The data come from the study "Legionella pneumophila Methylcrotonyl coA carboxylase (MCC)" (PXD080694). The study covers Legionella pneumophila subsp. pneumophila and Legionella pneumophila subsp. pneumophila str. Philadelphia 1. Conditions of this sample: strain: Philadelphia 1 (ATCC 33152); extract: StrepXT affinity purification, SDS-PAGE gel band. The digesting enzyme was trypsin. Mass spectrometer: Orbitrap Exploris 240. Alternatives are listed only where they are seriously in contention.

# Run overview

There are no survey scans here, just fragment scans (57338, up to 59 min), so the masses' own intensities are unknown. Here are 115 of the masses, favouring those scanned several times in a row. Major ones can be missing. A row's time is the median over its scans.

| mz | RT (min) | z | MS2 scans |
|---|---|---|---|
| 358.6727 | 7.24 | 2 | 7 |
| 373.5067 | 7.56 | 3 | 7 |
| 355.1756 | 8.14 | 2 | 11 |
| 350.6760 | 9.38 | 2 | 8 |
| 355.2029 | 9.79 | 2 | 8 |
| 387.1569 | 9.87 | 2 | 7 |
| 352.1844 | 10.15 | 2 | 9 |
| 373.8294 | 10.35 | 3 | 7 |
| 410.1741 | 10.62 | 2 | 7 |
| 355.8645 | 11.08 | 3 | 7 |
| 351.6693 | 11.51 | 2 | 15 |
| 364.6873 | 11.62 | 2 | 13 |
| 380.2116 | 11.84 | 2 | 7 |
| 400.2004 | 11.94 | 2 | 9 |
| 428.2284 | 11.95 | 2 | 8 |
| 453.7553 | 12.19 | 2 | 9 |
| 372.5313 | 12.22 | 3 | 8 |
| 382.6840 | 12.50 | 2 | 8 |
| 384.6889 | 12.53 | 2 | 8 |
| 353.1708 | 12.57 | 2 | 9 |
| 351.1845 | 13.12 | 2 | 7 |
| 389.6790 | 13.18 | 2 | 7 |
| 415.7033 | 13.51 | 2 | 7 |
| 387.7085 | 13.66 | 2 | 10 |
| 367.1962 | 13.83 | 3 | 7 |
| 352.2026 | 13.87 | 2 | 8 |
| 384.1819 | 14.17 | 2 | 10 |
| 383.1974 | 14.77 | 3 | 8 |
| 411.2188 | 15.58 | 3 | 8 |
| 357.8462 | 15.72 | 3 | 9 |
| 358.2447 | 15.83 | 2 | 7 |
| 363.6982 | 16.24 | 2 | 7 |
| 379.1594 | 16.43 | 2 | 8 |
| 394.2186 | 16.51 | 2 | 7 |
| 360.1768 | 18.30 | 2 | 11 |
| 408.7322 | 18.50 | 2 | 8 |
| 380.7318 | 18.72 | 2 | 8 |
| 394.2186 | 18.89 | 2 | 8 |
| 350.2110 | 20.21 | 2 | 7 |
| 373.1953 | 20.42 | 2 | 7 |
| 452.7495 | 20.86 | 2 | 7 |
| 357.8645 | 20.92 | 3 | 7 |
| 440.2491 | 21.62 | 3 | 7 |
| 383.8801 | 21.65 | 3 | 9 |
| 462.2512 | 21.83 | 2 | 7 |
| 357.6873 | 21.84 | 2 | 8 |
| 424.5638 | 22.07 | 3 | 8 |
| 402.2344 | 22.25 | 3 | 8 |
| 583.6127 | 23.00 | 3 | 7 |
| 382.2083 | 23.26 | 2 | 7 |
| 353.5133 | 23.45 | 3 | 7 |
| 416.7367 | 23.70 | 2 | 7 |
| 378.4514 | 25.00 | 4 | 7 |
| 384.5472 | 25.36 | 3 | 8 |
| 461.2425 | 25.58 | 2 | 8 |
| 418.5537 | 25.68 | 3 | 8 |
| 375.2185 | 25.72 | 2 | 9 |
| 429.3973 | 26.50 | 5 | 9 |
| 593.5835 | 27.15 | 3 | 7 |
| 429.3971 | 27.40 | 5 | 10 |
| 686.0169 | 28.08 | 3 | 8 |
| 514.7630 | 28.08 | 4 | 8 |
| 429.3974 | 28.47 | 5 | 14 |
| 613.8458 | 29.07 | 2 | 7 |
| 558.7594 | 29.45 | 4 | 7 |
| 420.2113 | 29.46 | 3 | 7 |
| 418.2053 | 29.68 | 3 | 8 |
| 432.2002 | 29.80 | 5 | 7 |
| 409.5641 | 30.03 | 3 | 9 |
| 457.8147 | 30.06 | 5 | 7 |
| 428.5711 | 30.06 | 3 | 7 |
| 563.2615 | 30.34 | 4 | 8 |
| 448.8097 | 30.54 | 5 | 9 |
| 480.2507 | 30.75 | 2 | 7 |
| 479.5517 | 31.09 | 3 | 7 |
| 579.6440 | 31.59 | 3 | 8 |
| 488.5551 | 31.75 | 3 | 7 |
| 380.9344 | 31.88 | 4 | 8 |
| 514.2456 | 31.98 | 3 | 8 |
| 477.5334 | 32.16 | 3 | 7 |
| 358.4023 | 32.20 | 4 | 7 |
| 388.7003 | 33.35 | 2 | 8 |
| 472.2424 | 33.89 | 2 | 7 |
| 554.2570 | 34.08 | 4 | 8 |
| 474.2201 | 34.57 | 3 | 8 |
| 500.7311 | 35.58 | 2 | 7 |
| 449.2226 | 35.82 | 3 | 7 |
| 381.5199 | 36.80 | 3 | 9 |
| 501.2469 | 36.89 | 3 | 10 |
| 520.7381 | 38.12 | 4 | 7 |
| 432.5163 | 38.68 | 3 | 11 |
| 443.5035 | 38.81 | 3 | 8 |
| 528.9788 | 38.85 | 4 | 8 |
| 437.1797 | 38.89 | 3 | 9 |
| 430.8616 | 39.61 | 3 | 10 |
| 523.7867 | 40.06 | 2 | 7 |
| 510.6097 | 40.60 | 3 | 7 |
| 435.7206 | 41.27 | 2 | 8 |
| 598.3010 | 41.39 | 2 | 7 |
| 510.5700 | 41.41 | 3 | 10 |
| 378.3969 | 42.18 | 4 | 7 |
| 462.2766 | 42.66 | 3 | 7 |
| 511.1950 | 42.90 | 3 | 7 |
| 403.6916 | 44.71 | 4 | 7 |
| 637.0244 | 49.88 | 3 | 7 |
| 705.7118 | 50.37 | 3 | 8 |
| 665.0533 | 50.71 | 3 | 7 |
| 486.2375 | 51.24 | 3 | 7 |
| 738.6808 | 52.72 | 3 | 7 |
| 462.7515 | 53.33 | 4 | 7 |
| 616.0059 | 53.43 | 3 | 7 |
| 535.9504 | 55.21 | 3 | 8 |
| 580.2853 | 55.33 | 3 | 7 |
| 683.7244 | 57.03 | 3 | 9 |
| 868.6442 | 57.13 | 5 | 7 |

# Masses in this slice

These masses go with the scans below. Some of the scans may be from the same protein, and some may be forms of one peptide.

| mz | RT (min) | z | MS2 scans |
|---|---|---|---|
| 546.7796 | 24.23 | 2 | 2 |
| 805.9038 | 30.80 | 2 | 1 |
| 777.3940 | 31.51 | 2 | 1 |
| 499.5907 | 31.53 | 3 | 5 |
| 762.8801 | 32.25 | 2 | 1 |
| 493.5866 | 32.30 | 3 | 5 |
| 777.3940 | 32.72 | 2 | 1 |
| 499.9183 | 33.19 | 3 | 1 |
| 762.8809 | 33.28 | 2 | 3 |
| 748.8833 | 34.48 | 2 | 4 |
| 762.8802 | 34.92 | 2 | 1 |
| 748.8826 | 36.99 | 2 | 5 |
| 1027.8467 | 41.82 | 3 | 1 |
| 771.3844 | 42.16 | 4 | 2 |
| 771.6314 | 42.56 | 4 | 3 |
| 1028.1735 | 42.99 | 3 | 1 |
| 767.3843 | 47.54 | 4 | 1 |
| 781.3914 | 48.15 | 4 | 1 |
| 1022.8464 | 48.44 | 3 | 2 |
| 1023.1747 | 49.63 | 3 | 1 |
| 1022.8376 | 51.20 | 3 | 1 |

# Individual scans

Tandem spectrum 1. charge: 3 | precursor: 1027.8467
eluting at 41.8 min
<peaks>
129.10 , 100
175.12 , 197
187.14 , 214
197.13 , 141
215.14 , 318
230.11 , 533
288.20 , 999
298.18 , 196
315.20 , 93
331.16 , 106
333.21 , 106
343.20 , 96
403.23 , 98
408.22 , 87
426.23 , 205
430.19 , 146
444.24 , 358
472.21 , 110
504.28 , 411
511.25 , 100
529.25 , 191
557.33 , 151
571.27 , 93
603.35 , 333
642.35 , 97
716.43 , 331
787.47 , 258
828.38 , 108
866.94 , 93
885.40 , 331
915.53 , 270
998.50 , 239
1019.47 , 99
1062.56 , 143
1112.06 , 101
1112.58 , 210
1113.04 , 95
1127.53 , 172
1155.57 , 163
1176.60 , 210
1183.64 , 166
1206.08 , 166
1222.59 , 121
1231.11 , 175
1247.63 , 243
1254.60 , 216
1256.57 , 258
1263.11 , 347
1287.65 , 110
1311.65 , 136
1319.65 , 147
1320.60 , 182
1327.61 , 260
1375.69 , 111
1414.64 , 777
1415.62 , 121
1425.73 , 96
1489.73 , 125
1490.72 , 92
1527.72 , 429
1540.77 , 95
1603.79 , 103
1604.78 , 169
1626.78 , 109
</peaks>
Leading candidate: LTTQINTSSQEFKNNQANM[Oxidation]QALVTDLR, near certain, 99%
Protein: Propionyl CoA carboxylase beta subunit (lpg1827, Q5ZUH1)
Fragment matches:
* 175.12 = y1
* 187.14 = a2
* 197.13 = b2-H2O
* 215.14 = b2
* 230.11 = int TQ
* 288.20 = y2
* 298.18 = b3-H2O
* 331.16 = int TTQ
* 343.20 = int TQI
* 403.23 = y3
* 426.23 = b4-H2O
* 444.24 = b4
* 504.28 = y4
* 557.33 = b5
* 603.35 = y5
* 716.43 = y6
* 787.47 = y7
* 915.53 = y8
* 1062.56 = y9
* 1155.57 = y20²⁺
* 1176.60 = y10
* 1183.64 = y11-CH4SO
* 1206.08 = y21²⁺
* 1231.11 = b22-H2O²⁺
* 1247.63 = y11
* 1254.60 = y22-NH3²⁺
* 1263.11 = y22²⁺
* 1287.65 = y23-CH4SO²⁺
* 1319.65 = y23²⁺
* 1375.69 = y12
* 1425.73 = y13-CH4SO
* 1489.73 = y13
* 1603.79 = y14
Likely also present: AATGEVISAEELGGAEVHC[Carbamidomethyl]R [z=2] - b5 430.19, y3 472.21, b7 642.35, y7 828.38, y8 885.40, y10 1127.53, y11 1256.57, y12 1327.61, y13 1414.64, y14 1527.72, y15 1626.78

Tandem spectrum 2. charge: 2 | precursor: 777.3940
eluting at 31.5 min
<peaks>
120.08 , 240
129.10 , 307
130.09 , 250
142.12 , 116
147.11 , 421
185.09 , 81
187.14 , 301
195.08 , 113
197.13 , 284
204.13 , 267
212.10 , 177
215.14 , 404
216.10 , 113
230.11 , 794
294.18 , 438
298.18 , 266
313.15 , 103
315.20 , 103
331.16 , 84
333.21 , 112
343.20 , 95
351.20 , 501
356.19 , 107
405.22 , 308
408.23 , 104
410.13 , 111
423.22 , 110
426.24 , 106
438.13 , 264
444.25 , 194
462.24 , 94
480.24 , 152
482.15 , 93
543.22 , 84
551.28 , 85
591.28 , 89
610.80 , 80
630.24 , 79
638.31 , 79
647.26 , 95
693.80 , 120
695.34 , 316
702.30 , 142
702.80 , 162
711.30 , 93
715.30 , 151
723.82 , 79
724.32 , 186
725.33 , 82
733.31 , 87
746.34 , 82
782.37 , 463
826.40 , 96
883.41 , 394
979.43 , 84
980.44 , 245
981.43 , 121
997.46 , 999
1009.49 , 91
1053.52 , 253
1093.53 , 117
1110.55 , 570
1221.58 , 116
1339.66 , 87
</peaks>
Leading candidate: LTTQINTSSQE[Carbamidomethyl]FK, likely, 70%
Protein: Propionyl CoA carboxylase beta subunit (lpg1827, Q5ZUH1), if the peptide is right
Fragment matches:
* 120.08 = imm F
* 129.10 = y1-H2O
* 130.09 = y1-NH3
* 147.11 = y1
* 187.14 = a2
* 197.13 = b2-H2O
* 212.10 = int TQ-H2O
* 215.14 = b2
* 216.10 = int NT
* 230.11 = int TQ
* 294.18 = y2
* 298.18 = b3-H2O
* 313.15 = int TTQ-H2O
* 331.16 = int TTQ
* 343.20 = int TQI
* 356.19 = int QIN
* 426.24 = b4-H2O
* 444.25 = b4
* 462.24 = y3-H2O
* 480.24 = y3
* 591.28 = y4-NH3
* 610.80 = y10-H2O²⁺
* 695.34 = y5
* 782.37 = y6
* 883.41 = y7
* 979.43 = y8-H2O
* 980.44 = y8-NH3
* 997.46 = y8
* 1093.53 = y9-NH3
* 1110.55 = y9
* 1221.58 = y10-NH3
* 1339.66 = y11

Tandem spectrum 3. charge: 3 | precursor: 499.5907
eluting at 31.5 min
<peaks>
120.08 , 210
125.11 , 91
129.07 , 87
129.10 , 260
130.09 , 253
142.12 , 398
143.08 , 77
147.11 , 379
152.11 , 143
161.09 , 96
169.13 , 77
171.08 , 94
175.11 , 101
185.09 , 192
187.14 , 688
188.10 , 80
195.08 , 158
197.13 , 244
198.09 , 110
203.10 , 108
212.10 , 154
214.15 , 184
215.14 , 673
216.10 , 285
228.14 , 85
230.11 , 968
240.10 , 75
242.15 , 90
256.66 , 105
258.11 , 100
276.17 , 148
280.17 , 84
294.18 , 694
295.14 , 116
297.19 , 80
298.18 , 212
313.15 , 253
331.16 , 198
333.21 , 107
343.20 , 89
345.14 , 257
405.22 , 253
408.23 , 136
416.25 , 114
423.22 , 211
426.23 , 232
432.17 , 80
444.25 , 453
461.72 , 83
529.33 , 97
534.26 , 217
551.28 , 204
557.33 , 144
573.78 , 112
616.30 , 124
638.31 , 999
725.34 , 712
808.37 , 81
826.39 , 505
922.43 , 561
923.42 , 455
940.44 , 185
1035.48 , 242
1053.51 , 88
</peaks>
Against scan 1, the neutral mass is about 1584.77 Da lighter. The peaks in common include that scan's b2, b4 and b5.
Leading candidate: LTTQINTSSQEFK, near certain, 99%
Protein: Propionyl CoA carboxylase beta subunit (lpg1827, Q5ZUH1)
Fragment matches:
* 120.08 = imm F
* 129.10 = y1-H2O
* 130.09 = y1-NH3
* 147.11 = y1
* 175.11 = int TT-CO
* 185.09 = int TT-H2O
* 187.14 = a2
* 188.10 = int NT-CO
* 197.13 = b2-H2O
* 198.09 = int NT-H2O
* 203.10 = int TT
* 212.10 = int TQ-H2O
* 214.15 = int QI-CO
* 215.14 = b2
* 216.10 = int NT
* 228.14 = int IN
* 230.11 = int TQ
* 240.10 = int QE-H2O
* 242.15 = int QI
* 258.11 = int QE
* 276.17 = y2-H2O
* 294.18 = y2
* 298.18 = b3-H2O
* 313.15 = int TTQ-H2O
* 331.16 = int TTQ
* 343.20 = int TQI
* 345.14 = int SQE
* 405.22 = y3-H2O
* 416.25 = a4
* 423.22 = y3
* 426.23 = b4-H2O
* 432.17 = int SSQE
* 444.25 = b4
* 461.72 = y8-H2O²⁺
* 529.33 = a5
* 534.26 = y4-NH3
* 551.28 = y4
* 557.33 = b5
* 638.31 = y5
* 725.34 = y6
* 826.39 = y7
* 922.43 = y8-H2O
* 923.42 = y8-NH3
* 940.44 = y8
* 1053.51 = y9

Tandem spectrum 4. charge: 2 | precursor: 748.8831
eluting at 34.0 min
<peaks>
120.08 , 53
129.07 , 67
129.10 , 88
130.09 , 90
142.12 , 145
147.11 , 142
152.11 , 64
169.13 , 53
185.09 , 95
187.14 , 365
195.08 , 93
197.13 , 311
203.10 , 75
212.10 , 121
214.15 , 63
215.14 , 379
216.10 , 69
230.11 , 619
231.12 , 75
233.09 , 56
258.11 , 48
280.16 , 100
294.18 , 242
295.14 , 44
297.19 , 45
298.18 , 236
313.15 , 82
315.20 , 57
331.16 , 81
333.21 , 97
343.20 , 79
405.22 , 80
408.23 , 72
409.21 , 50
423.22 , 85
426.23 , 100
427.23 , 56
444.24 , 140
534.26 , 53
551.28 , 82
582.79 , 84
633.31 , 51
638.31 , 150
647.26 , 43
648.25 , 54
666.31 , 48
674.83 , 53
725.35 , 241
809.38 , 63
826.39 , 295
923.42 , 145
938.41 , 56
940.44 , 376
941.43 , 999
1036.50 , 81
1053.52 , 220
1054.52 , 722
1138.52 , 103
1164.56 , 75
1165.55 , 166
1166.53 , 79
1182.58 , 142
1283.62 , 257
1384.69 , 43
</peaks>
Same neutral mass as scan 3, in a different charge state, but 3 min later. The peaks in common include scan 3's y2, y3, y4, y5, y6, y7, y8 and y9.
Leading candidate: LTTQINTSSQEFK, near certain, 99%
Protein: Propionyl CoA carboxylase beta subunit (lpg1827, Q5ZUH1)
Fragment matches:
* 120.08 = imm F
* 129.10 = y1-H2O
* 130.09 = y1-NH3
* 147.11 = y1
* 185.09 = int TT-H2O
* 187.14 = a2
* 197.13 = b2-H2O
* 203.10 = int TT
* 212.10 = int TQ-H2O
* 215.14 = b2
* 216.10 = int NT
* 230.11 = int TQ
* 258.11 = int QE
* 294.18 = y2
* 298.18 = b3-H2O
* 313.15 = int TTQ-H2O
* 331.16 = int TTQ
* 343.20 = int TQI
* 405.22 = y3-H2O
* 423.22 = y3
* 426.23 = b4-H2O
* 444.24 = b4
* 534.26 = y4-NH3
* 551.28 = y4
* 582.79 = y10-NH3²⁺
* 633.31 = y11-NH3²⁺
* 638.31 = y5
* 725.35 = y6
* 826.39 = y7
* 923.42 = y8-NH3
* 940.44 = y8
* 1036.50 = y9-NH3
* 1053.52 = y9
* 1164.56 = y10-NH3

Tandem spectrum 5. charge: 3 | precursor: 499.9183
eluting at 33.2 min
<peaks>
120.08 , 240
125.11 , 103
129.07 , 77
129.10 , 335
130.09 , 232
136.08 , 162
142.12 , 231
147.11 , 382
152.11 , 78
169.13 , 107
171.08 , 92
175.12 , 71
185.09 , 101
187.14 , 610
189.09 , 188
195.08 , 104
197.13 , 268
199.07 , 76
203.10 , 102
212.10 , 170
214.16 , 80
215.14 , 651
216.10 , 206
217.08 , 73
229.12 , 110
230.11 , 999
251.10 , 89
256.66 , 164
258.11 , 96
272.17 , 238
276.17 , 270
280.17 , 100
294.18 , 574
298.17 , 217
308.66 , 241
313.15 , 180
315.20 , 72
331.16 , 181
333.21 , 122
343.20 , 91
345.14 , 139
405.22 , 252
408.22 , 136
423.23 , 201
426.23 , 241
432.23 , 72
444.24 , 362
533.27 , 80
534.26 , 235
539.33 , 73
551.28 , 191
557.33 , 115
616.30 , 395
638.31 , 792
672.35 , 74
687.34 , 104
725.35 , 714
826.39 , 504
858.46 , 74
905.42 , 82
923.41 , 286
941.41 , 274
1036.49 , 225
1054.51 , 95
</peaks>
Compared with scan 4, this peptide measures about 0.98 Da heavier. Recurring here: that scan's b4, y1, y2, y3, y4, y5, y6 and y7. Shifted by that mass: scan 4's y8 to 941.41, y9 to 1054.51.
Leading candidate: LTTQIN[Deamidated]TSSQEFK, near certain, 99%
Protein: Propionyl CoA carboxylase beta subunit (lpg1827, Q5ZUH1)
Fragment matches:
* 120.08 = imm F
* 129.10 = y1-H2O
* 130.09 = y1-NH3
* 147.11 = y1
* 171.08 = int TS-H2O
* 185.09 = int TT-H2O
* 187.14 = a2
* 189.09 = int TS
* 197.13 = b2-H2O
* 203.10 = int TT
* 212.10 = int TQ-H2O
* 215.14 = b2
* 216.10 = int SQ
* 217.08 = int N[Deamidated]T
* 229.12 = int IN[Deamidated]
* 230.11 = int TQ
* 258.11 = int QE
* 294.18 = y2
* 298.17 = b3-H2O
* 313.15 = int TTQ-H2O
* 331.16 = int TTQ
* 343.20 = int TQI
* 345.14 = int SQE
* 405.22 = y3-H2O
* 423.23 = y3
* 426.23 = b4-H2O
* 444.24 = b4
* 533.27 = y4-H2O
* 534.26 = y4-NH3
* 551.28 = y4
* 557.33 = b5
* 638.31 = y5
* 672.35 = b6
* 725.35 = y6
* 826.39 = y7
* 923.41 = y8-H2O
* 941.41 = y8
* 1036.49 = y9-H2O
* 1054.51 = y9

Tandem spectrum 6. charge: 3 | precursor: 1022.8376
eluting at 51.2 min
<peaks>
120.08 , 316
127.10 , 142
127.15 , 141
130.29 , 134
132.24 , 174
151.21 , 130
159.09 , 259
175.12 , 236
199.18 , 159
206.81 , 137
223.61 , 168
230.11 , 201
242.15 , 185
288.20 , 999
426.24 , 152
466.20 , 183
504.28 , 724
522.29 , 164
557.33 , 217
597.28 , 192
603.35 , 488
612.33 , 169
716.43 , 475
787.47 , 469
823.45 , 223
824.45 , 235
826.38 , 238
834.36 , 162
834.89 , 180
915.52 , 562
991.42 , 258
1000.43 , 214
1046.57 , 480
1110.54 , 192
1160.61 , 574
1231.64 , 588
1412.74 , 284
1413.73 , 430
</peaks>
Leading candidate: LTTQINTSSQEFKN[Deamidated]NQANMQALVTDLR, long shot, 30%; or LTTQINTSSQEFKNN[Deamidated]QANMQALVTDLR, long shot, 20%; or LTTQIN[Deamidated]TSSQEFKNNQANMQALVTDLR, long shot, 20%; or LTTQINTSSQ[Deamidated]EFKNNQANMQALVTDLR, long shot, 5%
Protein: Propionyl CoA carboxylase beta subunit (lpg1827, Q5ZUH1), if the peptide is right
Fragment matches (first sequence):
* 120.08 = imm F
* 175.12 = y1
* 230.11 = int TQ
* 242.15 = int QI
* 288.20 = y2
* 426.24 = b4-H2O
* 504.28 = y4
* 557.33 = b5
* 603.35 = y5
* 716.43 = y6
* 787.47 = y7
* 915.52 = y8
* 1046.57 = y9
* 1160.61 = y10
* 1231.64 = y11

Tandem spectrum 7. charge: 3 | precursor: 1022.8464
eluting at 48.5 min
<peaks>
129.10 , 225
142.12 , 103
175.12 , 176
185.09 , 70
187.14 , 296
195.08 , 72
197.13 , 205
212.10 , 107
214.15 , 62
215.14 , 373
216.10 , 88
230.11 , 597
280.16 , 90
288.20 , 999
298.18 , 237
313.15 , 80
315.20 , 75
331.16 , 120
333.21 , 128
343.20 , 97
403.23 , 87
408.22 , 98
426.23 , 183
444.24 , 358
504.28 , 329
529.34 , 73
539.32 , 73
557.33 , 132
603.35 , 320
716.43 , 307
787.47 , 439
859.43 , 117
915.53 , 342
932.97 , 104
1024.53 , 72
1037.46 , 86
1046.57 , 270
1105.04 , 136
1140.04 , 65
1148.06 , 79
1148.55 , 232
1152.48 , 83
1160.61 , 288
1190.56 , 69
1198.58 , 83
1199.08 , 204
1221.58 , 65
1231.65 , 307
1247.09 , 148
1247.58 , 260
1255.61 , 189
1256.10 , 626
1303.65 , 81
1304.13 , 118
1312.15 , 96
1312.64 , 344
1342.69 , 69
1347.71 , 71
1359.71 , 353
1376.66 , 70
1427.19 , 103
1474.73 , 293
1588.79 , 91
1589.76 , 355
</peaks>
Against scan 5, the neutral mass is about 1568.78 Da heavier. Shared peaks include scan 5's b2, b4 and b5.
Leading candidate: LTTQINTSSQEFKNN[Deamidated]QANMQALVTDLR, very likely, 95%
Protein: Propionyl CoA carboxylase beta subunit (lpg1827, Q5ZUH1)
Fragment matches:
* 175.12 = y1
* 187.14 = a2
* 197.13 = b2-H2O
* 212.10 = int TQ-H2O
* 215.14 = b2
* 216.10 = int NT
* 230.11 = int TQ
* 288.20 = y2
* 298.18 = b3-H2O
* 313.15 = int TTQ-H2O
* 331.16 = int TTQ
* 343.20 = int TQI
* 403.23 = y3
* 426.23 = b4-H2O
* 444.24 = b4
* 504.28 = y4
* 539.32 = b5-H2O
* 557.33 = b5
* 603.35 = y5
* 716.43 = y6
* 787.47 = y7
* 915.53 = y8
* 1046.57 = y9
* 1148.06 = y20²⁺
* 1160.61 = y10
* 1198.58 = y21²⁺
* 1199.08 = y21²⁺ M+1
* 1231.65 = y11
* 1247.09 = y22-NH3²⁺
* 1247.58 = y22-NH3²⁺ M+1
* 1255.61 = y22²⁺
* 1312.15 = y23²⁺
* 1342.69 = y12-NH3
* 1359.71 = y12
* 1474.73 = y13
* 1588.79 = y14

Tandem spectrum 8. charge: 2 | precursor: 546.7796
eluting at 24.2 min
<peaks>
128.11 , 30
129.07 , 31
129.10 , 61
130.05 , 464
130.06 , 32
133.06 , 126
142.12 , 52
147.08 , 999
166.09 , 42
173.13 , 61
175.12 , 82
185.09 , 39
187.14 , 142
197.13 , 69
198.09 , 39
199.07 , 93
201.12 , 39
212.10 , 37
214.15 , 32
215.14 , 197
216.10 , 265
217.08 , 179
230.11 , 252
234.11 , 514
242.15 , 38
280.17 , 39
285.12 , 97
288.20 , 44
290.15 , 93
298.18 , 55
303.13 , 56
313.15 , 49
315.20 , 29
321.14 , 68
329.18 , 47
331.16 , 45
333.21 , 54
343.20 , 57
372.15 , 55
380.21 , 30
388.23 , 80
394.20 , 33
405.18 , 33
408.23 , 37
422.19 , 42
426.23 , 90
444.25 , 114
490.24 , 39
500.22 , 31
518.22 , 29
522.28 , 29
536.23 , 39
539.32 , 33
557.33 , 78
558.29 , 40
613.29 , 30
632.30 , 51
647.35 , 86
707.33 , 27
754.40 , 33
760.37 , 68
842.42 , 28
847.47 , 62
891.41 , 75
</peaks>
Compared with scan 3, the neutral mass is about 404.21 Da lighter. The peaks in common include scan 3's b2, b4 and b5. Moved by the same mass: that scan's y4 to 147.08 (y1 here), y5 to 234.11 (y2 here), y6 to 321.14 (y3 here), y7 to 422.19 (y4 here), y8 to 536.23 (y5 here).
Leading candidate: LTTQINTSSQ, near certain, 99%
Protein: Propionyl CoA carboxylase beta subunit (lpg1827, Q5ZUH1)
Fragment matches:
* 129.07 = y1-H2O
* 130.05 = y1-NH3
* 147.08 = y1
* 187.14 = a2
* 197.13 = b2-H2O
* 212.10 = int TQ-H2O
* 214.15 = int QI-CO
* 215.14 = b2
* 216.10 = y2-H2O
* 217.08 = y2-NH3
* 230.11 = int TQ
* 234.11 = y2
* 242.15 = int QI
* 298.18 = b3-H2O
* 303.13 = y3-H2O
* 313.15 = int TTQ-H2O
* 321.14 = y3
* 329.18 = int INT
* 331.16 = int TTQ
* 343.20 = int TQI
* 422.19 = y4
* 426.23 = b4-H2O
* 444.25 = b4
* 518.22 = y5-H2O
* 536.23 = y5
* 539.32 = b5-H2O
* 557.33 = b5
* 842.42 = b8-NH3

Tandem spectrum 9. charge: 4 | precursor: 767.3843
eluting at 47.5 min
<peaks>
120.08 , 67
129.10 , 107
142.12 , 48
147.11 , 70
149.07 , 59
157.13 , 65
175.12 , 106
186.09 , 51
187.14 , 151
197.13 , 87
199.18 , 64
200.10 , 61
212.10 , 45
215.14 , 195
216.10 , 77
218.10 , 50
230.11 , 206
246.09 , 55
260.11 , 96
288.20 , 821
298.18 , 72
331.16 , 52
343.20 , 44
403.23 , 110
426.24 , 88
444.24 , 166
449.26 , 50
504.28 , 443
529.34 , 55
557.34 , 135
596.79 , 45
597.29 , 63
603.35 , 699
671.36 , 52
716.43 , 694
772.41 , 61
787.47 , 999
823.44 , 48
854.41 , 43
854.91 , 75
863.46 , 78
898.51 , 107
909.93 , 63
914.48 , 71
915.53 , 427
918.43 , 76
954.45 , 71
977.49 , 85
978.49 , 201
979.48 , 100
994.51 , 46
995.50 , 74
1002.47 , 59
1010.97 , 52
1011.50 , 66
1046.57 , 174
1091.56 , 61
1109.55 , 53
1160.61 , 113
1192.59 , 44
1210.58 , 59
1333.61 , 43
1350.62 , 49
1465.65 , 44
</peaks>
Leading candidate: LTTQINTSSQEFKNN[Deamidated]QANMQALVTDLR, long shot, 35%; or LTTQINTSSQEFKN[Deamidated]NQANMQALVTDLR, long shot, 30%; or LTTQINTSSQ[Deamidated]EFKNNQANMQALVTDLR, long shot, 15%; or LTTQIN[Deamidated]TSSQEFKNNQANMQALVTDLR, long shot, 10%
Protein: Propionyl CoA carboxylase beta subunit (lpg1827, Q5ZUH1)
Fragment matches (first sequence):
* 120.08 = imm F
* 175.12 = y1
* 186.09 = int AN
* 187.14 = a2
* 197.13 = b2-H2O
* 200.10 = int QA
* 212.10 = int TQ-H2O
* 215.14 = b2
* 216.10 = int NT
* 218.10 = int NM-CO
* 230.11 = int TQ
* 246.09 = int NM
* 260.11 = int MQ
* 288.20 = y2
* 298.18 = b3-H2O
* 343.20 = int TQI
* 403.23 = y3
* 426.24 = b4-H2O
* 444.24 = b4
* 449.26 = y8-H2O²⁺
* 504.28 = y4
* 603.35 = y5
* 716.43 = y6
* 772.41 = b7
* 787.47 = y7
* 854.41 = b15²⁺
* 854.91 = b15²⁺ M+1
* 898.51 = y8-NH3
* 909.93 = b16-NH3²⁺
* 915.53 = y8
* 1002.47 = b18-NH3²⁺
* 1010.97 = b18²⁺
* 1046.57 = y9
* 1160.61 = y10

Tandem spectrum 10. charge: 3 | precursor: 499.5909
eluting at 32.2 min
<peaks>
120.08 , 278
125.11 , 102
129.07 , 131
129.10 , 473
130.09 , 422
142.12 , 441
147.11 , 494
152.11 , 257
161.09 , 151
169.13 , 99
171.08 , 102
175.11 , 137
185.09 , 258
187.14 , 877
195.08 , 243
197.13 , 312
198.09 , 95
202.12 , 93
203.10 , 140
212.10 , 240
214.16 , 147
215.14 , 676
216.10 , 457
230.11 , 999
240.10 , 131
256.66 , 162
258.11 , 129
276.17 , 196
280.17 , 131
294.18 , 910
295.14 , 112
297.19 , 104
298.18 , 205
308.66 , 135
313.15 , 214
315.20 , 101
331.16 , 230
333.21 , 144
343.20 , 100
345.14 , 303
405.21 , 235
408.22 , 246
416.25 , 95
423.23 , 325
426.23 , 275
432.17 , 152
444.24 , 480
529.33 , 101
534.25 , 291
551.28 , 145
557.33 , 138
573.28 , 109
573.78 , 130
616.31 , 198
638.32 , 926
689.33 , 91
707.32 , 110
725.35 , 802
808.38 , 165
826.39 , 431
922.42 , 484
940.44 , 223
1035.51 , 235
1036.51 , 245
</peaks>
The same precursor as scan 3. The peaks in common include scan 3's y1, y2, y3, y4, y5, y6, y7 and y8.
Leading candidate: LTTQINTSSQEFK, near certain, 99%
Protein: Propionyl CoA carboxylase beta subunit (lpg1827, Q5ZUH1)
Fragment matches:
* 120.08 = imm F
* 129.10 = y1-H2O
* 130.09 = y1-NH3
* 147.11 = y1
* 175.11 = int TT-CO
* 185.09 = int TT-H2O
* 187.14 = a2
* 197.13 = b2-H2O
* 198.09 = int NT-H2O
* 202.12 = int TQ-CO
* 203.10 = int TT
* 212.10 = int TQ-H2O
* 215.14 = b2
* 216.10 = int NT
* 230.11 = int TQ
* 240.10 = int QE-H2O
* 258.11 = int QE
* 276.17 = y2-H2O
* 294.18 = y2
* 298.18 = b3-H2O
* 313.15 = int TTQ-H2O
* 331.16 = int TTQ
* 343.20 = int TQI
* 405.21 = y3-H2O
* 416.25 = a4
* 423.23 = y3
* 426.23 = b4-H2O
* 432.17 = int SSQE
* 444.24 = b4
* 529.33 = a5
* 534.25 = y4-NH3
* 551.28 = y4
* 557.33 = b5
* 638.32 = y5
* 725.35 = y6
* 808.38 = y7-H2O
* 826.39 = y7
* 922.42 = y8-H2O
* 940.44 = y8
* 1035.51 = y9-H2O
* 1036.51 = y9-NH3

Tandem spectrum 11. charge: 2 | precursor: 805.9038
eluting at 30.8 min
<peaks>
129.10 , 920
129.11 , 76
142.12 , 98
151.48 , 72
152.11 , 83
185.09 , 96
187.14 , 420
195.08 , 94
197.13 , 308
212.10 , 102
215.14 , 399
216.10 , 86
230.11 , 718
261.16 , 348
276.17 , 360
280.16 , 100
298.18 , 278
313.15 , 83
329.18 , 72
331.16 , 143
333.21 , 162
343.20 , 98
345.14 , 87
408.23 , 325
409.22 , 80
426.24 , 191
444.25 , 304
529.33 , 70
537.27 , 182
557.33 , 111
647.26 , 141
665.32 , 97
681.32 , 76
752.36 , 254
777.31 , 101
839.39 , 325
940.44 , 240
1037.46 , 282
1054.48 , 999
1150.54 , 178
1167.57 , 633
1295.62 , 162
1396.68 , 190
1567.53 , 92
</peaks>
Against scan 4, the neutral mass is about 114.04 Da heavier. Shared peaks include scan 4's b2 and b4. Moved by the same mass: scan 4's y1 to 261.16 (y2 here), y2 to 408.23 (y3 here), y3 to 537.27 (y4 here), y4 to 665.32 (y5 here), y5 to 752.36 (y6 here).
Leading candidate: LTTQINTSSQEFKN, near certain, 99%
Protein: Propionyl CoA carboxylase beta subunit (lpg1827, Q5ZUH1)
Fragment matches:
* 187.14 = a2
* 197.13 = b2-H2O
* 212.10 = int TQ-H2O
* 215.14 = b2
* 216.10 = int NT
* 230.11 = int TQ
* 261.16 = y2
* 276.17 = int FK
* 298.18 = b3-H2O
* 313.15 = int TTQ-H2O
* 329.18 = int INT
* 331.16 = int TTQ
* 343.20 = int TQI
* 408.23 = y3
* 426.24 = b4-H2O
* 444.25 = b4
* 529.33 = a5
* 537.27 = y4
* 557.33 = b5
* 665.32 = y5
* 752.36 = y6
* 839.39 = y7
* 940.44 = y8
* 1037.46 = y9-NH3
* 1054.48 = y9
* 1150.54 = y10-NH3
* 1167.57 = y10
* 1295.62 = y11
* 1396.68 = y12

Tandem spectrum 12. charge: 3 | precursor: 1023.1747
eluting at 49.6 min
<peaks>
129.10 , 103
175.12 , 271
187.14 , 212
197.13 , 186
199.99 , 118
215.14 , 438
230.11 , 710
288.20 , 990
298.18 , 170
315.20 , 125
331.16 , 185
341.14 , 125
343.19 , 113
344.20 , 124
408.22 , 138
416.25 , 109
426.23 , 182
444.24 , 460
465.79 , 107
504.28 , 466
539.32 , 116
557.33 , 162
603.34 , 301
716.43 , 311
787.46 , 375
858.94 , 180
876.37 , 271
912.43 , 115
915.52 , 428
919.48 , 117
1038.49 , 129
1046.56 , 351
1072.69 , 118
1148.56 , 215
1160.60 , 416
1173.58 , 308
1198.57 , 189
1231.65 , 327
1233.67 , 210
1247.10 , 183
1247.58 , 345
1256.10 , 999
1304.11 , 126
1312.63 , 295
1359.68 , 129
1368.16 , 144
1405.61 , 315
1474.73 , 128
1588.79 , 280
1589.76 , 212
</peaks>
Leading candidate: LTTQINTSSQEFKNN[Deamidated]QANMQALVTDLR selected as M+1, likely, 65%; or LTTQINTSSQEFKNNQ[Deamidated]ANMQALVTDLR selected as M+1, long shot, 15%; or LTTQINTSSQEFKN[Deamidated]NQANMQALVTDLR selected as M+1, long shot, 10%
Protein: Propionyl CoA carboxylase beta subunit (lpg1827, Q5ZUH1)
Fragment matches (first sequence):
* 175.12 = y1
* 187.14 = a2
* 197.13 = b2-H2O
* 215.14 = b2
* 230.11 = int TQ
* 288.20 = y2
* 298.18 = b3-H2O
* 331.16 = int TTQ
* 416.25 = a4
* 426.23 = b4-H2O
* 444.24 = b4
* 504.28 = y4
* 539.32 = b5-H2O
* 557.33 = b5
* 603.34 = y5
* 716.43 = y6
* 787.46 = y7
* 858.94 = y15²⁺
* 915.52 = y8
* 1046.56 = y9
* 1160.60 = y10
* 1198.57 = y21²⁺
* 1231.65 = y11
* 1247.10 = y22-NH3²⁺
* 1474.73 = y13
* 1588.79 = y14

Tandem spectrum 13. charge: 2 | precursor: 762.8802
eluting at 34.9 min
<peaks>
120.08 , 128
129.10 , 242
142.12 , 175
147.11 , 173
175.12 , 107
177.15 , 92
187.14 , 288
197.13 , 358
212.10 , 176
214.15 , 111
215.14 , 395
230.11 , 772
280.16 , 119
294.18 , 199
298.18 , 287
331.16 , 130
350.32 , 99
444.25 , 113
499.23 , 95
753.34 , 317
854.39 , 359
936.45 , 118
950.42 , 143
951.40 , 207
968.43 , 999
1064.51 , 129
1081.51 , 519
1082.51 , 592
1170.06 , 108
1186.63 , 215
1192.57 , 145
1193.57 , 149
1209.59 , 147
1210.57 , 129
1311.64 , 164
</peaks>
Leading candidate: LTTQINTS[Formyl]SQEFK, toss-up, 45%; or LTTQINTSS[Formyl]QEFK, toss-up, 45%
Protein: Propionyl CoA carboxylase beta subunit (lpg1827, Q5ZUH1)
Fragment matches (first sequence):
* 120.08 = imm F
* 129.10 = y1-H2O
* 147.11 = y1
* 187.14 = a2
* 197.13 = b2-H2O
* 212.10 = int TQ-H2O
* 215.14 = b2
* 230.11 = int TQ
* 294.18 = y2
* 298.18 = b3-H2O
* 331.16 = int TTQ
* 444.25 = b4
* 753.34 = y6
* 854.39 = y7
* 950.42 = y8-H2O
* 951.40 = y8-NH3
* 968.43 = y8
* 1081.51 = y9
* 1082.51 = y9 M+1
* 1209.59 = y10

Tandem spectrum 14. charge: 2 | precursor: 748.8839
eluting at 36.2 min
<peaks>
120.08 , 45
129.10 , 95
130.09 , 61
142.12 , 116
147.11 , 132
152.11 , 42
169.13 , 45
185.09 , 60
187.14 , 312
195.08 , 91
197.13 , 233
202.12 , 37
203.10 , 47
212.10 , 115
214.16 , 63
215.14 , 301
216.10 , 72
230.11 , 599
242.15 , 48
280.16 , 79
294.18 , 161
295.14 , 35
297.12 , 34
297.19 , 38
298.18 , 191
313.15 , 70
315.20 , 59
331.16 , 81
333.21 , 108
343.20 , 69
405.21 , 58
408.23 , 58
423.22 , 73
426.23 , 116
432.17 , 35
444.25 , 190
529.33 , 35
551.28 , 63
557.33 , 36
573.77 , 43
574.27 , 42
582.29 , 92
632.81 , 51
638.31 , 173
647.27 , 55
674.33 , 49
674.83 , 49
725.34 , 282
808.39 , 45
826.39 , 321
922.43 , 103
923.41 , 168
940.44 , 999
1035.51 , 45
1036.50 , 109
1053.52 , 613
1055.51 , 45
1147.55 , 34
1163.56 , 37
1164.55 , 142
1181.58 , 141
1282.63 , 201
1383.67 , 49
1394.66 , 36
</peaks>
Same precursor as scan 4, but 2 min later. The peaks in common include scan 4's y2, y3, y4, y5, y6, y7, y8 and y9.
Leading candidate: LTTQINTSSQEFK, near certain, 99%
Protein: Propionyl CoA carboxylase beta subunit (lpg1827, Q5ZUH1)
Fragment matches:
* 120.08 = imm F
* 129.10 = y1-H2O
* 130.09 = y1-NH3
* 147.11 = y1
* 185.09 = int TT-H2O
* 187.14 = a2
* 197.13 = b2-H2O
* 202.12 = int TQ-CO
* 203.10 = int TT
* 212.10 = int TQ-H2O
* 214.16 = int QI-CO
* 215.14 = b2
* 216.10 = int NT
* 230.11 = int TQ
* 242.15 = int QI
* 294.18 = y2
* 298.18 = b3-H2O
* 313.15 = int TTQ-H2O
* 331.16 = int TTQ
* 343.20 = int TQI
* 405.21 = y3-H2O
* 423.22 = y3
* 426.23 = b4-H2O
* 432.17 = int SSQE
* 444.25 = b4
* 529.33 = a5
* 551.28 = y4
* 557.33 = b5
* 582.29 = y10-H2O²⁺
* 632.81 = y11-H2O²⁺
* 638.31 = y5
* 725.34 = y6
* 808.39 = y7-H2O
* 826.39 = y7
* 922.43 = y8-H2O
* 923.41 = y8-NH3
* 940.44 = y8
* 1035.51 = y9-H2O
* 1036.50 = y9-NH3
* 1053.52 = y9
* 1163.56 = y10-H2O
* 1164.55 = y10-NH3
* 1181.58 = y10
* 1282.63 = y11
* 1383.67 = y12

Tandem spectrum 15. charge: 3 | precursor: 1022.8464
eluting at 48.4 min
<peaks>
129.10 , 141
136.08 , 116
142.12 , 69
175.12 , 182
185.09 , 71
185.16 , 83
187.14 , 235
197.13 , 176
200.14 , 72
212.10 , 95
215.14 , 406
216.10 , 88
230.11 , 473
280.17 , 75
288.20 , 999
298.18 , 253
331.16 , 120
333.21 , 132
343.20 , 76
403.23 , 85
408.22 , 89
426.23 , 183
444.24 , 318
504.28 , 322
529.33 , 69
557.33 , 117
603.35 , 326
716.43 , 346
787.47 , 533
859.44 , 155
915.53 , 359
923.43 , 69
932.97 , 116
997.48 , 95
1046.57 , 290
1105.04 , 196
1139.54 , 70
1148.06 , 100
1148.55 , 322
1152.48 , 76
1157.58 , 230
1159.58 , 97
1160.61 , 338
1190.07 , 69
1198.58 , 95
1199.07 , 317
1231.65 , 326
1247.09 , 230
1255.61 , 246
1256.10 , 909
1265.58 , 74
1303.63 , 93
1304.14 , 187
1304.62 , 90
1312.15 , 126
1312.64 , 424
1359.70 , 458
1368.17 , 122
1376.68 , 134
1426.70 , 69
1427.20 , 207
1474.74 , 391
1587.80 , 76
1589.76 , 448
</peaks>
Same precursor as scan 7 and at about the same time. Recurring here: scan 7's y10, y11, y12, y13, y20²⁺, y21²⁺, y22²⁺ and y23²⁺.
Leading candidate: LTTQINTSSQEFKNN[Deamidated]QANMQALVTDLR, likely, 75%; or LTTQINTSSQ[Deamidated]EFKNNQANMQALVTDLR, long shot, 15%
Protein: Propionyl CoA carboxylase beta subunit (lpg1827, Q5ZUH1)
Fragment matches (first sequence):
* 175.12 = y1
* 187.14 = a2
* 197.13 = b2-H2O
* 212.10 = int TQ-H2O
* 215.14 = b2
* 216.10 = int NT
* 230.11 = int TQ
* 288.20 = y2
* 298.18 = b3-H2O
* 331.16 = int TTQ
* 343.20 = int TQI
* 403.23 = y3
* 426.23 = b4-H2O
* 444.24 = b4
* 504.28 = y4
* 529.33 = a5
* 557.33 = b5
* 603.35 = y5
* 716.43 = y6
* 787.47 = y7
* 915.53 = y8
* 1046.57 = y9
* 1139.54 = y20-NH3²⁺
* 1148.06 = y20²⁺
* 1160.61 = y10
* 1190.07 = y21-NH3²⁺
* 1198.58 = y21²⁺
* 1231.65 = y11
* 1247.09 = y22-NH3²⁺
* 1255.61 = y22²⁺
* 1303.63 = y23-NH3²⁺
* 1304.14 = y23-NH3²⁺ M+1
* 1312.15 = y23²⁺
* 1359.70 = y12
* 1426.70 = y25²⁺
* 1427.20 = y25²⁺ M+1
* 1474.74 = y13

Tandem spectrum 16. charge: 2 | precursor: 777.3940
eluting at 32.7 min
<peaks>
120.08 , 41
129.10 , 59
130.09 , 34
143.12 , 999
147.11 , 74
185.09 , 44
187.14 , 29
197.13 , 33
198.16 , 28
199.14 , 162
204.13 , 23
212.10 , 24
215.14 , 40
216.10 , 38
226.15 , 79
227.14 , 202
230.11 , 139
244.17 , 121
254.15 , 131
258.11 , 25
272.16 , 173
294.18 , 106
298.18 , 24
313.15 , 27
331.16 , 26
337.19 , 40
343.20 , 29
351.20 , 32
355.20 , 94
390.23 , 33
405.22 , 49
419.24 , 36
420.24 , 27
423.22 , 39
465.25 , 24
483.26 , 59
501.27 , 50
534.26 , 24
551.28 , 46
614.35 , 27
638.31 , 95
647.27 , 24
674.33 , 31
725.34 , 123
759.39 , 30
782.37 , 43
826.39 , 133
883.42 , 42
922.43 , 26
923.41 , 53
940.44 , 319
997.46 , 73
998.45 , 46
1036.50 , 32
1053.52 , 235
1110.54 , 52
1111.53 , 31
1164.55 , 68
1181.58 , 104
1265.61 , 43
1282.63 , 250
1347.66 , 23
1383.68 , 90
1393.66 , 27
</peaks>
Compared with scan 14, the neutral mass is about 57.02 Da heavier. The peaks in common include scan 14's y5, y6, y7, y8, y9, y10, y11 and y12. Shifted by that mass: scan 14's b2 to 272.16, b4 to 501.27, b5 to 614.35.
Leading candidate: [Carbamidomethyl]-LTTQINTSSQEFK, very likely, 85%
Protein: Propionyl CoA carboxylase beta subunit (lpg1827, Q5ZUH1)
Fragment matches:
* 120.08 = imm F
* 129.10 = y1-H2O
* 130.09 = y1-NH3
* 143.12 = a1
* 147.11 = y1
* 212.10 = int TQ-H2O
* 216.10 = int NT
* 230.11 = int TQ
* 244.17 = a2
* 254.15 = b2-H2O
* 258.11 = int QE
* 272.16 = b2
* 294.18 = y2
* 313.15 = int TTQ-H2O
* 331.16 = int TTQ
* 343.20 = int TQI
* 355.20 = b3-H2O
* 405.22 = y3-H2O
* 423.22 = y3
* 483.26 = b4-H2O
* 501.27 = b4
* 534.26 = y4-NH3
* 551.28 = y4
* 614.35 = b5
* 638.31 = y5
* 725.34 = y6
* 826.39 = y7
* 922.43 = y8-H2O
* 923.41 = y8-NH3
* 940.44 = y8
* 1036.50 = y9-NH3
* 1053.52 = y9
* 1164.55 = y10-NH3
* 1181.58 = y10
* 1265.61 = y11-NH3
* 1282.63 = y11
* 1383.68 = y12

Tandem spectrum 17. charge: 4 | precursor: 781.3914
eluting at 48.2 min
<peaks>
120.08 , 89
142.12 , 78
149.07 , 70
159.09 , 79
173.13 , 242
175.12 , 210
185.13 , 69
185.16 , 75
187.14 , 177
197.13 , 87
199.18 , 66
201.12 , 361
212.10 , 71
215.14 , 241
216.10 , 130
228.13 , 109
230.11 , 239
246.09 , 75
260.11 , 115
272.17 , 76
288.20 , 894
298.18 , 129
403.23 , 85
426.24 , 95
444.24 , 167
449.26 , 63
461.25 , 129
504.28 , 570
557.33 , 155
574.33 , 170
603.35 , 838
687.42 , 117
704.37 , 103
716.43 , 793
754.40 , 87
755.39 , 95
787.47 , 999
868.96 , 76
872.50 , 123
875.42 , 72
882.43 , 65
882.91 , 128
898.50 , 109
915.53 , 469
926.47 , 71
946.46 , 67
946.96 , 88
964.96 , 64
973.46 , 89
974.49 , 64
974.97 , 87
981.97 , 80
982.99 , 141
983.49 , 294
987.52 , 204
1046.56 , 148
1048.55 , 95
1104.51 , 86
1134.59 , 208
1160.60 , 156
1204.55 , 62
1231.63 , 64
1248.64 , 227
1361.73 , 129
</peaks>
Against scan 1, this peptide measures about 41.02 Da heavier. The peaks in common include scan 1's y1, y2, y3, y4, y5, y6, y7 and y8.
Leading candidate: LTTQINTSSQEFK[Carbamidomethyl]NNQANMQALVTDLR, toss-up, 60%; or LTTQINTSSQE[Carbamidomethyl]FKNNQANMQALVTDLR, long shot, 15%
Protein: Propionyl CoA carboxylase beta subunit (lpg1827, Q5ZUH1), if the peptide is right
Fragment matches (first sequence):
* 120.08 = imm F
* 173.13 = int VT-CO
* 175.12 = y1
* 185.13 = int AL
* 187.14 = a2
* 197.13 = b2-H2O
* 201.12 = int VT
* 212.10 = int TQ-H2O
* 215.14 = b2
* 216.10 = int NT
* 228.13 = int IN
* 230.11 = int TQ
* 246.09 = int NM
* 260.11 = int MQ
* 288.20 = y2
* 298.18 = b3-H2O
* 403.23 = y3
* 426.24 = b4-H2O
* 444.24 = b4
* 449.26 = y8-H2O²⁺
* 504.28 = y4
* 557.33 = b5
* 603.35 = y5
* 716.43 = y6
* 754.40 = b7-H2O
* 755.39 = b7-NH3
* 787.47 = y7
* 882.43 = b15²⁺
* 898.50 = y8-NH3
* 915.53 = y8
* 946.46 = b16²⁺
* 946.96 = b16²⁺ M+1
* 973.46 = b17-NH3²⁺
* 981.97 = b17²⁺
* 1046.56 = y9
* 1104.51 = b19²⁺
* 1160.60 = y10
* 1231.63 = y11

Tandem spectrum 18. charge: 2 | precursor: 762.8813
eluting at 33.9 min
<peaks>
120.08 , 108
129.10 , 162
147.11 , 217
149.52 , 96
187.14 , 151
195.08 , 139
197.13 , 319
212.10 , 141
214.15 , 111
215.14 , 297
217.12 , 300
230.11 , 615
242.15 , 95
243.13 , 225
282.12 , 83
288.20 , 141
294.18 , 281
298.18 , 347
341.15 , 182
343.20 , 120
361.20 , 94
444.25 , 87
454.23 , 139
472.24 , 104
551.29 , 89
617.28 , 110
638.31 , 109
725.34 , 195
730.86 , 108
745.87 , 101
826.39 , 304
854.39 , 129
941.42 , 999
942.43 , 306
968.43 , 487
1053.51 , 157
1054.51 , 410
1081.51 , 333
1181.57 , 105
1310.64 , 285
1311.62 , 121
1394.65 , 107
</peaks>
Compared with scan 14, this peptide measures about 27.99 Da heavier. The peaks in common include that scan's b2, b4, y1, y2, y4, y5 and y6. Moved by the same mass: that scan's y7 to 854.39, y8 to 968.43, y9 to 1081.51, y11 to 1310.64.
Leading candidate: LTTQINT[Formyl]SSQEFK, likely, 80%; or LTTQINTS[Formyl]SQEFK, long shot, 5%
Protein: Propionyl CoA carboxylase beta subunit (lpg1827, Q5ZUH1)
Fragment matches (first sequence):
* 120.08 = imm F
* 129.10 = y1-H2O
* 147.11 = y1
* 187.14 = a2
* 197.13 = b2-H2O
* 215.14 = b2
* 294.18 = y2
* 298.18 = b3-H2O
* 343.20 = int TQI
* 444.25 = b4
* 551.29 = y4
* 638.31 = y5
* 725.34 = y6
* 854.39 = y7
* 968.43 = y8
* 1081.51 = y9
* 1310.64 = y11
* 1394.65 = y12-NH3

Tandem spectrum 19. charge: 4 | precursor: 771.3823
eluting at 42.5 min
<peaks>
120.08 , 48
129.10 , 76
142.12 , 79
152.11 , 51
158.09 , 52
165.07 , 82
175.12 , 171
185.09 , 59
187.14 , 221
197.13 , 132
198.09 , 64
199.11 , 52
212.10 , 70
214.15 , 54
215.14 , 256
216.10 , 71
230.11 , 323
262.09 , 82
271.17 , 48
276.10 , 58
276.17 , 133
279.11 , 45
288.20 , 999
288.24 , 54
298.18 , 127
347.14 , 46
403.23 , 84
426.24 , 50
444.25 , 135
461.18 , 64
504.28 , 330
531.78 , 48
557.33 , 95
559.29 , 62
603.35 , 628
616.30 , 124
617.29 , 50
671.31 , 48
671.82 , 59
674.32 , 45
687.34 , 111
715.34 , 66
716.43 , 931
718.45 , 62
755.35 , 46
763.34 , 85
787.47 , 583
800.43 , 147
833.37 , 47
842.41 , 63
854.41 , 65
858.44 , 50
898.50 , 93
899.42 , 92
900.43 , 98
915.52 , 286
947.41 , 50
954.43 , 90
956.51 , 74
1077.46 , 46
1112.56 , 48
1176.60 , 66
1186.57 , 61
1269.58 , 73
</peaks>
Leading candidate: LTTQINTSSQEFKNN[Deamidated]QANM[Oxidation]QALVTDLR, long shot, 30%; or LTTQIN[Deamidated]TSSQEFKNNQANM[Oxidation]QALVTDLR, long shot, 25%; or LTTQINTSSQEFKN[Deamidated]NQANM[Oxidation]QALVTDLR, long shot, 25%; or LTTQINTSSQ[Deamidated]EFKNNQANM[Oxidation]QALVTDLR, long shot, 10%
Protein: Propionyl CoA carboxylase beta subunit (lpg1827, Q5ZUH1)
Fragment matches (first sequence):
* 120.08 = imm F
* 158.09 = y1-NH3
* 175.12 = y1
* 187.14 = a2
* 197.13 = b2-H2O
* 198.09 = int NT-H2O
* 212.10 = int TQ-H2O
* 215.14 = b2
* 216.10 = int NT
* 230.11 = int TQ
* 262.09 = int NM[Oxidation]
* 271.17 = y2-NH3
* 276.10 = int M[Oxidation]Q
* 276.17 = int FK
* 288.20 = y2
* 298.18 = b3-H2O
* 347.14 = int M[Oxidation]QA
* 403.23 = y3
* 426.24 = b4-H2O
* 444.25 = b4
* 461.18 = int QANM[Oxidation]
* 504.28 = y4
* 531.78 = y9²⁺
* 557.33 = b5
* 603.35 = y5
* 716.43 = y6
* 787.47 = y7
* 854.41 = b15²⁺
* 898.50 = y8-NH3
* 915.52 = y8
* 1176.60 = y10
* 1186.57 = b11-NH3

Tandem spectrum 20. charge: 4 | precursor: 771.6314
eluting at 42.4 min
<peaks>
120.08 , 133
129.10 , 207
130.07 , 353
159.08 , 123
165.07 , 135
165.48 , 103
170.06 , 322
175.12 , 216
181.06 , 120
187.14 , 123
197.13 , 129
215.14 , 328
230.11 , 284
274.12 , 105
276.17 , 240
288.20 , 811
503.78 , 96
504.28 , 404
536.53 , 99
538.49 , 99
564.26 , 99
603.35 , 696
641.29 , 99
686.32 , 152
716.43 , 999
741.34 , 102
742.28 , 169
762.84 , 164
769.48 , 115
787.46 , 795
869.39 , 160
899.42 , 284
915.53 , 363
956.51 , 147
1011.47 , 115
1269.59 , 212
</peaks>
Leading candidate: LTTQINTSSQEFKNN[Deamidated]QANM[Oxidation]QALVTDLR selected as M+1, long shot, 20%; or LTTQIN[Deamidated]TSSQEFKNNQANM[Oxidation]QALVTDLR selected as M+1, long shot, 20%; or LTTQINTSSQEFKN[Deamidated]NQANM[Oxidation]QALVTDLR selected as M+1, long shot, 20%; or LTTQINTSSQEFKNNQAN[Deamidated]M[Oxidation]QALVTDLR selected as M+1, long shot, 15%
Protein: Propionyl CoA carboxylase beta subunit (lpg1827, Q5ZUH1), if the peptide is right
Fragment matches (first sequence):
* 120.08 = imm F
* 175.12 = y1
* 187.14 = a2
* 197.13 = b2-H2O
* 215.14 = b2
* 230.11 = int TQ
* 288.20 = y2
* 504.28 = y4
* 603.35 = y5
* 716.43 = y6
* 787.46 = y7
* 915.53 = y8

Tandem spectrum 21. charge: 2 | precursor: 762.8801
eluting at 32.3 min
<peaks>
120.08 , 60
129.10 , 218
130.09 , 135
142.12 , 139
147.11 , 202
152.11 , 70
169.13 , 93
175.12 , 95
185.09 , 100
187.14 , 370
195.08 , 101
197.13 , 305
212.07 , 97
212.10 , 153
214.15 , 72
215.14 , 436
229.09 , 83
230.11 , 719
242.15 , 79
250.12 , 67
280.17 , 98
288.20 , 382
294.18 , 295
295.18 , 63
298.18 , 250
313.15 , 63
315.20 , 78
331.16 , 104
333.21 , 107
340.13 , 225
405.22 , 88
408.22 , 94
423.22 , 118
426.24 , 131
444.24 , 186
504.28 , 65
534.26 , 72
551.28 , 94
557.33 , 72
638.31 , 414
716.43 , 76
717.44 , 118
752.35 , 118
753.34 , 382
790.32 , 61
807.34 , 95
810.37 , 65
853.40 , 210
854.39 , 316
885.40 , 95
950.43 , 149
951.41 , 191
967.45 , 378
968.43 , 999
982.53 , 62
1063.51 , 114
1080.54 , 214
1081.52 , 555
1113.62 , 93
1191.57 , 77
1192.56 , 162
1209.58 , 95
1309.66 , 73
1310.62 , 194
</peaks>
Relative to scan 14, the neutral mass is about 27.99 Da heavier. Shared peaks include that scan's b2, b4, b5, y1, y2, y3, y4 and y5. Shifted by that mass: that scan's y6 to 753.34, y7 to 854.39, y8 to 968.43, y9 to 1081.52, y10 to 1209.58.
Leading candidate: LTTQINTS[Formyl]SQEFK, very likely, 85%
Protein: Propionyl CoA carboxylase beta subunit (lpg1827, Q5ZUH1)
Fragment matches:
* 120.08 = imm F
* 129.10 = y1-H2O
* 130.09 = y1-NH3
* 147.11 = y1
* 187.14 = a2
* 197.13 = b2-H2O
* 212.10 = int TQ-H2O
* 214.15 = int QI-CO
* 215.14 = b2
* 230.11 = int TQ
* 242.15 = int QI
* 294.18 = y2
* 298.18 = b3-H2O
* 405.22 = y3-H2O
* 423.22 = y3
* 426.24 = b4-H2O
* 444.24 = b4
* 551.28 = y4
* 557.33 = b5
* 638.31 = y5
* 753.34 = y6
* 854.39 = y7
* 950.43 = y8-H2O
* 951.41 = y8-NH3
* 968.43 = y8
* 1063.51 = y9-H2O
* 1081.52 = y9
* 1191.57 = y10-H2O
* 1192.56 = y10-NH3
* 1209.58 = y10
* 1310.62 = y11

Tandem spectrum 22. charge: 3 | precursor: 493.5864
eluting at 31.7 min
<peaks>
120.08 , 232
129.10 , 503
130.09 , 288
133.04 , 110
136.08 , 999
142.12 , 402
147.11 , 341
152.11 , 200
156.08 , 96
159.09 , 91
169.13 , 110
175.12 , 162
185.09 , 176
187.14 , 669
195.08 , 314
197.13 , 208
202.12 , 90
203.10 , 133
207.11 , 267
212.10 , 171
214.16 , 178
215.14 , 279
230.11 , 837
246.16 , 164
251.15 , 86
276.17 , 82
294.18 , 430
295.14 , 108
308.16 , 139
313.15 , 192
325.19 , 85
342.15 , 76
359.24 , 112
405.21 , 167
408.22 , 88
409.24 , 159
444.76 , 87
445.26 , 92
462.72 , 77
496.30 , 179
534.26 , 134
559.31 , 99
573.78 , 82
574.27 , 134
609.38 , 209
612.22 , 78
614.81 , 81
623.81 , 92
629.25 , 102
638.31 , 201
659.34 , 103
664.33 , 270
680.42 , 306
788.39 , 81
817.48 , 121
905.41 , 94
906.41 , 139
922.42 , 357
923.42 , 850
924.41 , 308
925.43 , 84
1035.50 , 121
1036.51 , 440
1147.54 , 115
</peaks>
Compared with scan 3, this peptide measures about 18.01 Da lighter. The peaks in common include that scan's b2, y1, y2 and y5. Shifted by that mass: scan 3's y8 to 922.42, y9 to 1035.50.
Leading candidate: LTTQINT[Dehydrated]SSQEFK, toss-up, 50%; or LTTQINTS[Dehydrated]SQEFK, long shot, 35%
Protein: Propionyl CoA carboxylase beta subunit (lpg1827, Q5ZUH1)
Fragment matches (first sequence):
* 120.08 = imm F
* 129.10 = y1-H2O
* 130.09 = y1-NH3
* 147.11 = y1
* 187.14 = a2
* 197.13 = b2-H2O
* 215.14 = b2
* 276.17 = y2-H2O
* 294.18 = y2
* 405.21 = y3-H2O
* 534.26 = y4-NH3
* 638.31 = y5
* 905.41 = y8-NH3
* 922.42 = y8
* 1035.50 = y9

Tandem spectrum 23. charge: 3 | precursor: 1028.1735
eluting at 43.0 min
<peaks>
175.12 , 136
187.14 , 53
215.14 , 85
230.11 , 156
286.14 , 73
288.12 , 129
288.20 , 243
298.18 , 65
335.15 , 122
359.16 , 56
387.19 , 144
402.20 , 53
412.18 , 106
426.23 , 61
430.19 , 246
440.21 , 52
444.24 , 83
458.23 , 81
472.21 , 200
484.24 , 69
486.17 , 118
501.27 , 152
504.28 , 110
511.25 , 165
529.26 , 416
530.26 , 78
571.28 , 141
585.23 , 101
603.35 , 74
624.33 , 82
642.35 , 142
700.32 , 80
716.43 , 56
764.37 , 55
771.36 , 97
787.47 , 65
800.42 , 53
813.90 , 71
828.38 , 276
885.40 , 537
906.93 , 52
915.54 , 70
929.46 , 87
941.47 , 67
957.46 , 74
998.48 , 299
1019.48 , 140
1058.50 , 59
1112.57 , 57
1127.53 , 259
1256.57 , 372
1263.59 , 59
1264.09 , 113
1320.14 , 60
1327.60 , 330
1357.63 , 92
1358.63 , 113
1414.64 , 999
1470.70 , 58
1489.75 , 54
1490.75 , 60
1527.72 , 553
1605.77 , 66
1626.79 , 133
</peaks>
Against scan 1, this peptide measures about 0.98 Da heavier. Shared peaks include that scan's y1, y2, y4, y5, y6, y7, y8 and y13. Moved by the same mass, divided by the ion's charge: scan 1's y22²⁺ to 1263.59, y23²⁺ to 1320.14.
Leading candidate: LTTQIN[Deamidated]TSSQEFKNNQANM[Oxidation]QALVTDLR, toss-up, 50%; or LTTQINTSSQEFKN[Deamidated]NQANM[Oxidation]QALVTDLR, long shot, 10%; or LTTQINTSSQEFKNN[Deamidated]QANM[Oxidation]QALVTDLR, long shot, 10%; or LTTQINTSSQEFKNNQAN[Deamidated]M[Oxidation]QALVTDLR, long shot, 5%
Protein: Propionyl CoA carboxylase beta subunit (lpg1827, Q5ZUH1), if the peptide is right
Fragment matches (first sequence):
* 175.12 = y1
* 187.14 = a2
* 215.14 = b2
* 288.20 = y2
* 298.18 = b3-H2O
* 426.23 = b4-H2O
* 444.24 = b4
* 504.28 = y4
* 603.35 = y5
* 624.33 = y11²⁺
* 716.43 = y6
* 787.47 = y7
* 915.54 = y8
* 929.46 = b9-H2O
* 1058.50 = b10-NH3
* 1263.59 = y22²⁺
* 1264.09 = y22²⁺ M+1
* 1320.14 = y23²⁺
* 1489.75 = y13
* 1490.75 = y13 M+1

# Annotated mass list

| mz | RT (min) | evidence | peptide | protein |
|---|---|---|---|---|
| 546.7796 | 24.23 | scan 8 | LTTQINTSSQ | Propionyl CoA carboxylase beta subunit (Q5ZUH1) |
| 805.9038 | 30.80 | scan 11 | LTTQINTSSQEFKN | Propionyl CoA carboxylase beta subunit (Q5ZUH1) |
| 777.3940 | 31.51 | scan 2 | LTTQINTSSQE[Carbamidomethyl]FK (uncertain) | Propionyl CoA carboxylase beta subunit (Q5ZUH1), if the peptide is right |
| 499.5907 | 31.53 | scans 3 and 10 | LTTQINTSSQEFK | Propionyl CoA carboxylase beta subunit (Q5ZUH1) |
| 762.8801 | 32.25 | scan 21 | LTTQINTS[Formyl]SQEFK | Propionyl CoA carboxylase beta subunit (Q5ZUH1) |
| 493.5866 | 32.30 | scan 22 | LTTQINT[Dehydrated]SSQEFK (site uncertain) | Propionyl CoA carboxylase beta subunit (Q5ZUH1) |
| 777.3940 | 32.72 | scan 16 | [Carbamidomethyl]-LTTQINTSSQEFK | Propionyl CoA carboxylase beta subunit (Q5ZUH1) |
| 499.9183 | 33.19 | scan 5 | LTTQIN[Deamidated]TSSQEFK | Propionyl CoA carboxylase beta subunit (Q5ZUH1) |
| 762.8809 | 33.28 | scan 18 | LTTQINT[Formyl]SSQEFK (site uncertain) | Propionyl CoA carboxylase beta subunit (Q5ZUH1) |
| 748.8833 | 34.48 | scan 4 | LTTQINTSSQEFK | Propionyl CoA carboxylase beta subunit (Q5ZUH1) |
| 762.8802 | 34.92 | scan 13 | LTTQINTS[Formyl]SQEFK (site uncertain) | Propionyl CoA carboxylase beta subunit (Q5ZUH1) |
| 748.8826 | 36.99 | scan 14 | LTTQINTSSQEFK | Propionyl CoA carboxylase beta subunit (Q5ZUH1) |
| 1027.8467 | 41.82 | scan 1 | LTTQINTSSQEFKNNQANM[Oxidation]QALVTDLR | Propionyl CoA carboxylase beta subunit (Q5ZUH1) |
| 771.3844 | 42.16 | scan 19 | LTTQINTSSQEFKNN[Deamidated]QANM[Oxidation]QALVTDLR (uncertain) | Propionyl CoA carboxylase beta subunit (Q5ZUH1) |
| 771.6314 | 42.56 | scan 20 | LTTQINTSSQEFKNN[Deamidated]QANM[Oxidation]QALVTDLR selected as M+1 (only a guess) | Propionyl CoA carboxylase beta subunit (Q5ZUH1), if the peptide is right |
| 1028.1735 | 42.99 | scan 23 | LTTQIN[Deamidated]TSSQEFKNNQANM[Oxidation]QALVTDLR (uncertain) | Propionyl CoA carboxylase beta subunit (Q5ZUH1), if the peptide is right |
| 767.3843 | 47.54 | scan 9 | LTTQINTSSQEFKNN[Deamidated]QANMQALVTDLR (site uncertain) | Propionyl CoA carboxylase beta subunit (Q5ZUH1) |
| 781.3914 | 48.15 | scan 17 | LTTQINTSSQEFK[Carbamidomethyl]NNQANMQALVTDLR (uncertain) | Propionyl CoA carboxylase beta subunit (Q5ZUH1), if the peptide is right |
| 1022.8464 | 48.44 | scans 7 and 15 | LTTQINTSSQEFKNN[Deamidated]QANMQALVTDLR | Propionyl CoA carboxylase beta subunit (Q5ZUH1) |
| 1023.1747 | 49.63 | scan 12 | LTTQINTSSQEFKNN[Deamidated]QANMQALVTDLR selected as M+1 (uncertain) | Propionyl CoA carboxylase beta subunit (Q5ZUH1) |
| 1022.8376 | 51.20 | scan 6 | LTTQINTSSQEFKN[Deamidated]NQANMQALVTDLR (only a guess) | Propionyl CoA carboxylase beta subunit (Q5ZUH1), if the peptide is right |

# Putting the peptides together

- Scans 1, 3, 4, 5, 7, 8, 9, 10, 11, 12, 13, 14, 15, 16, 18, 19, 21 and 22: 4 peptides of Propionyl CoA carboxylase beta subunit (lpg1827, Q5ZUH1). These scans cover residues 4-30 of its 535 residues. Scans 2, 6, 17, 20 and 23 may belong here too.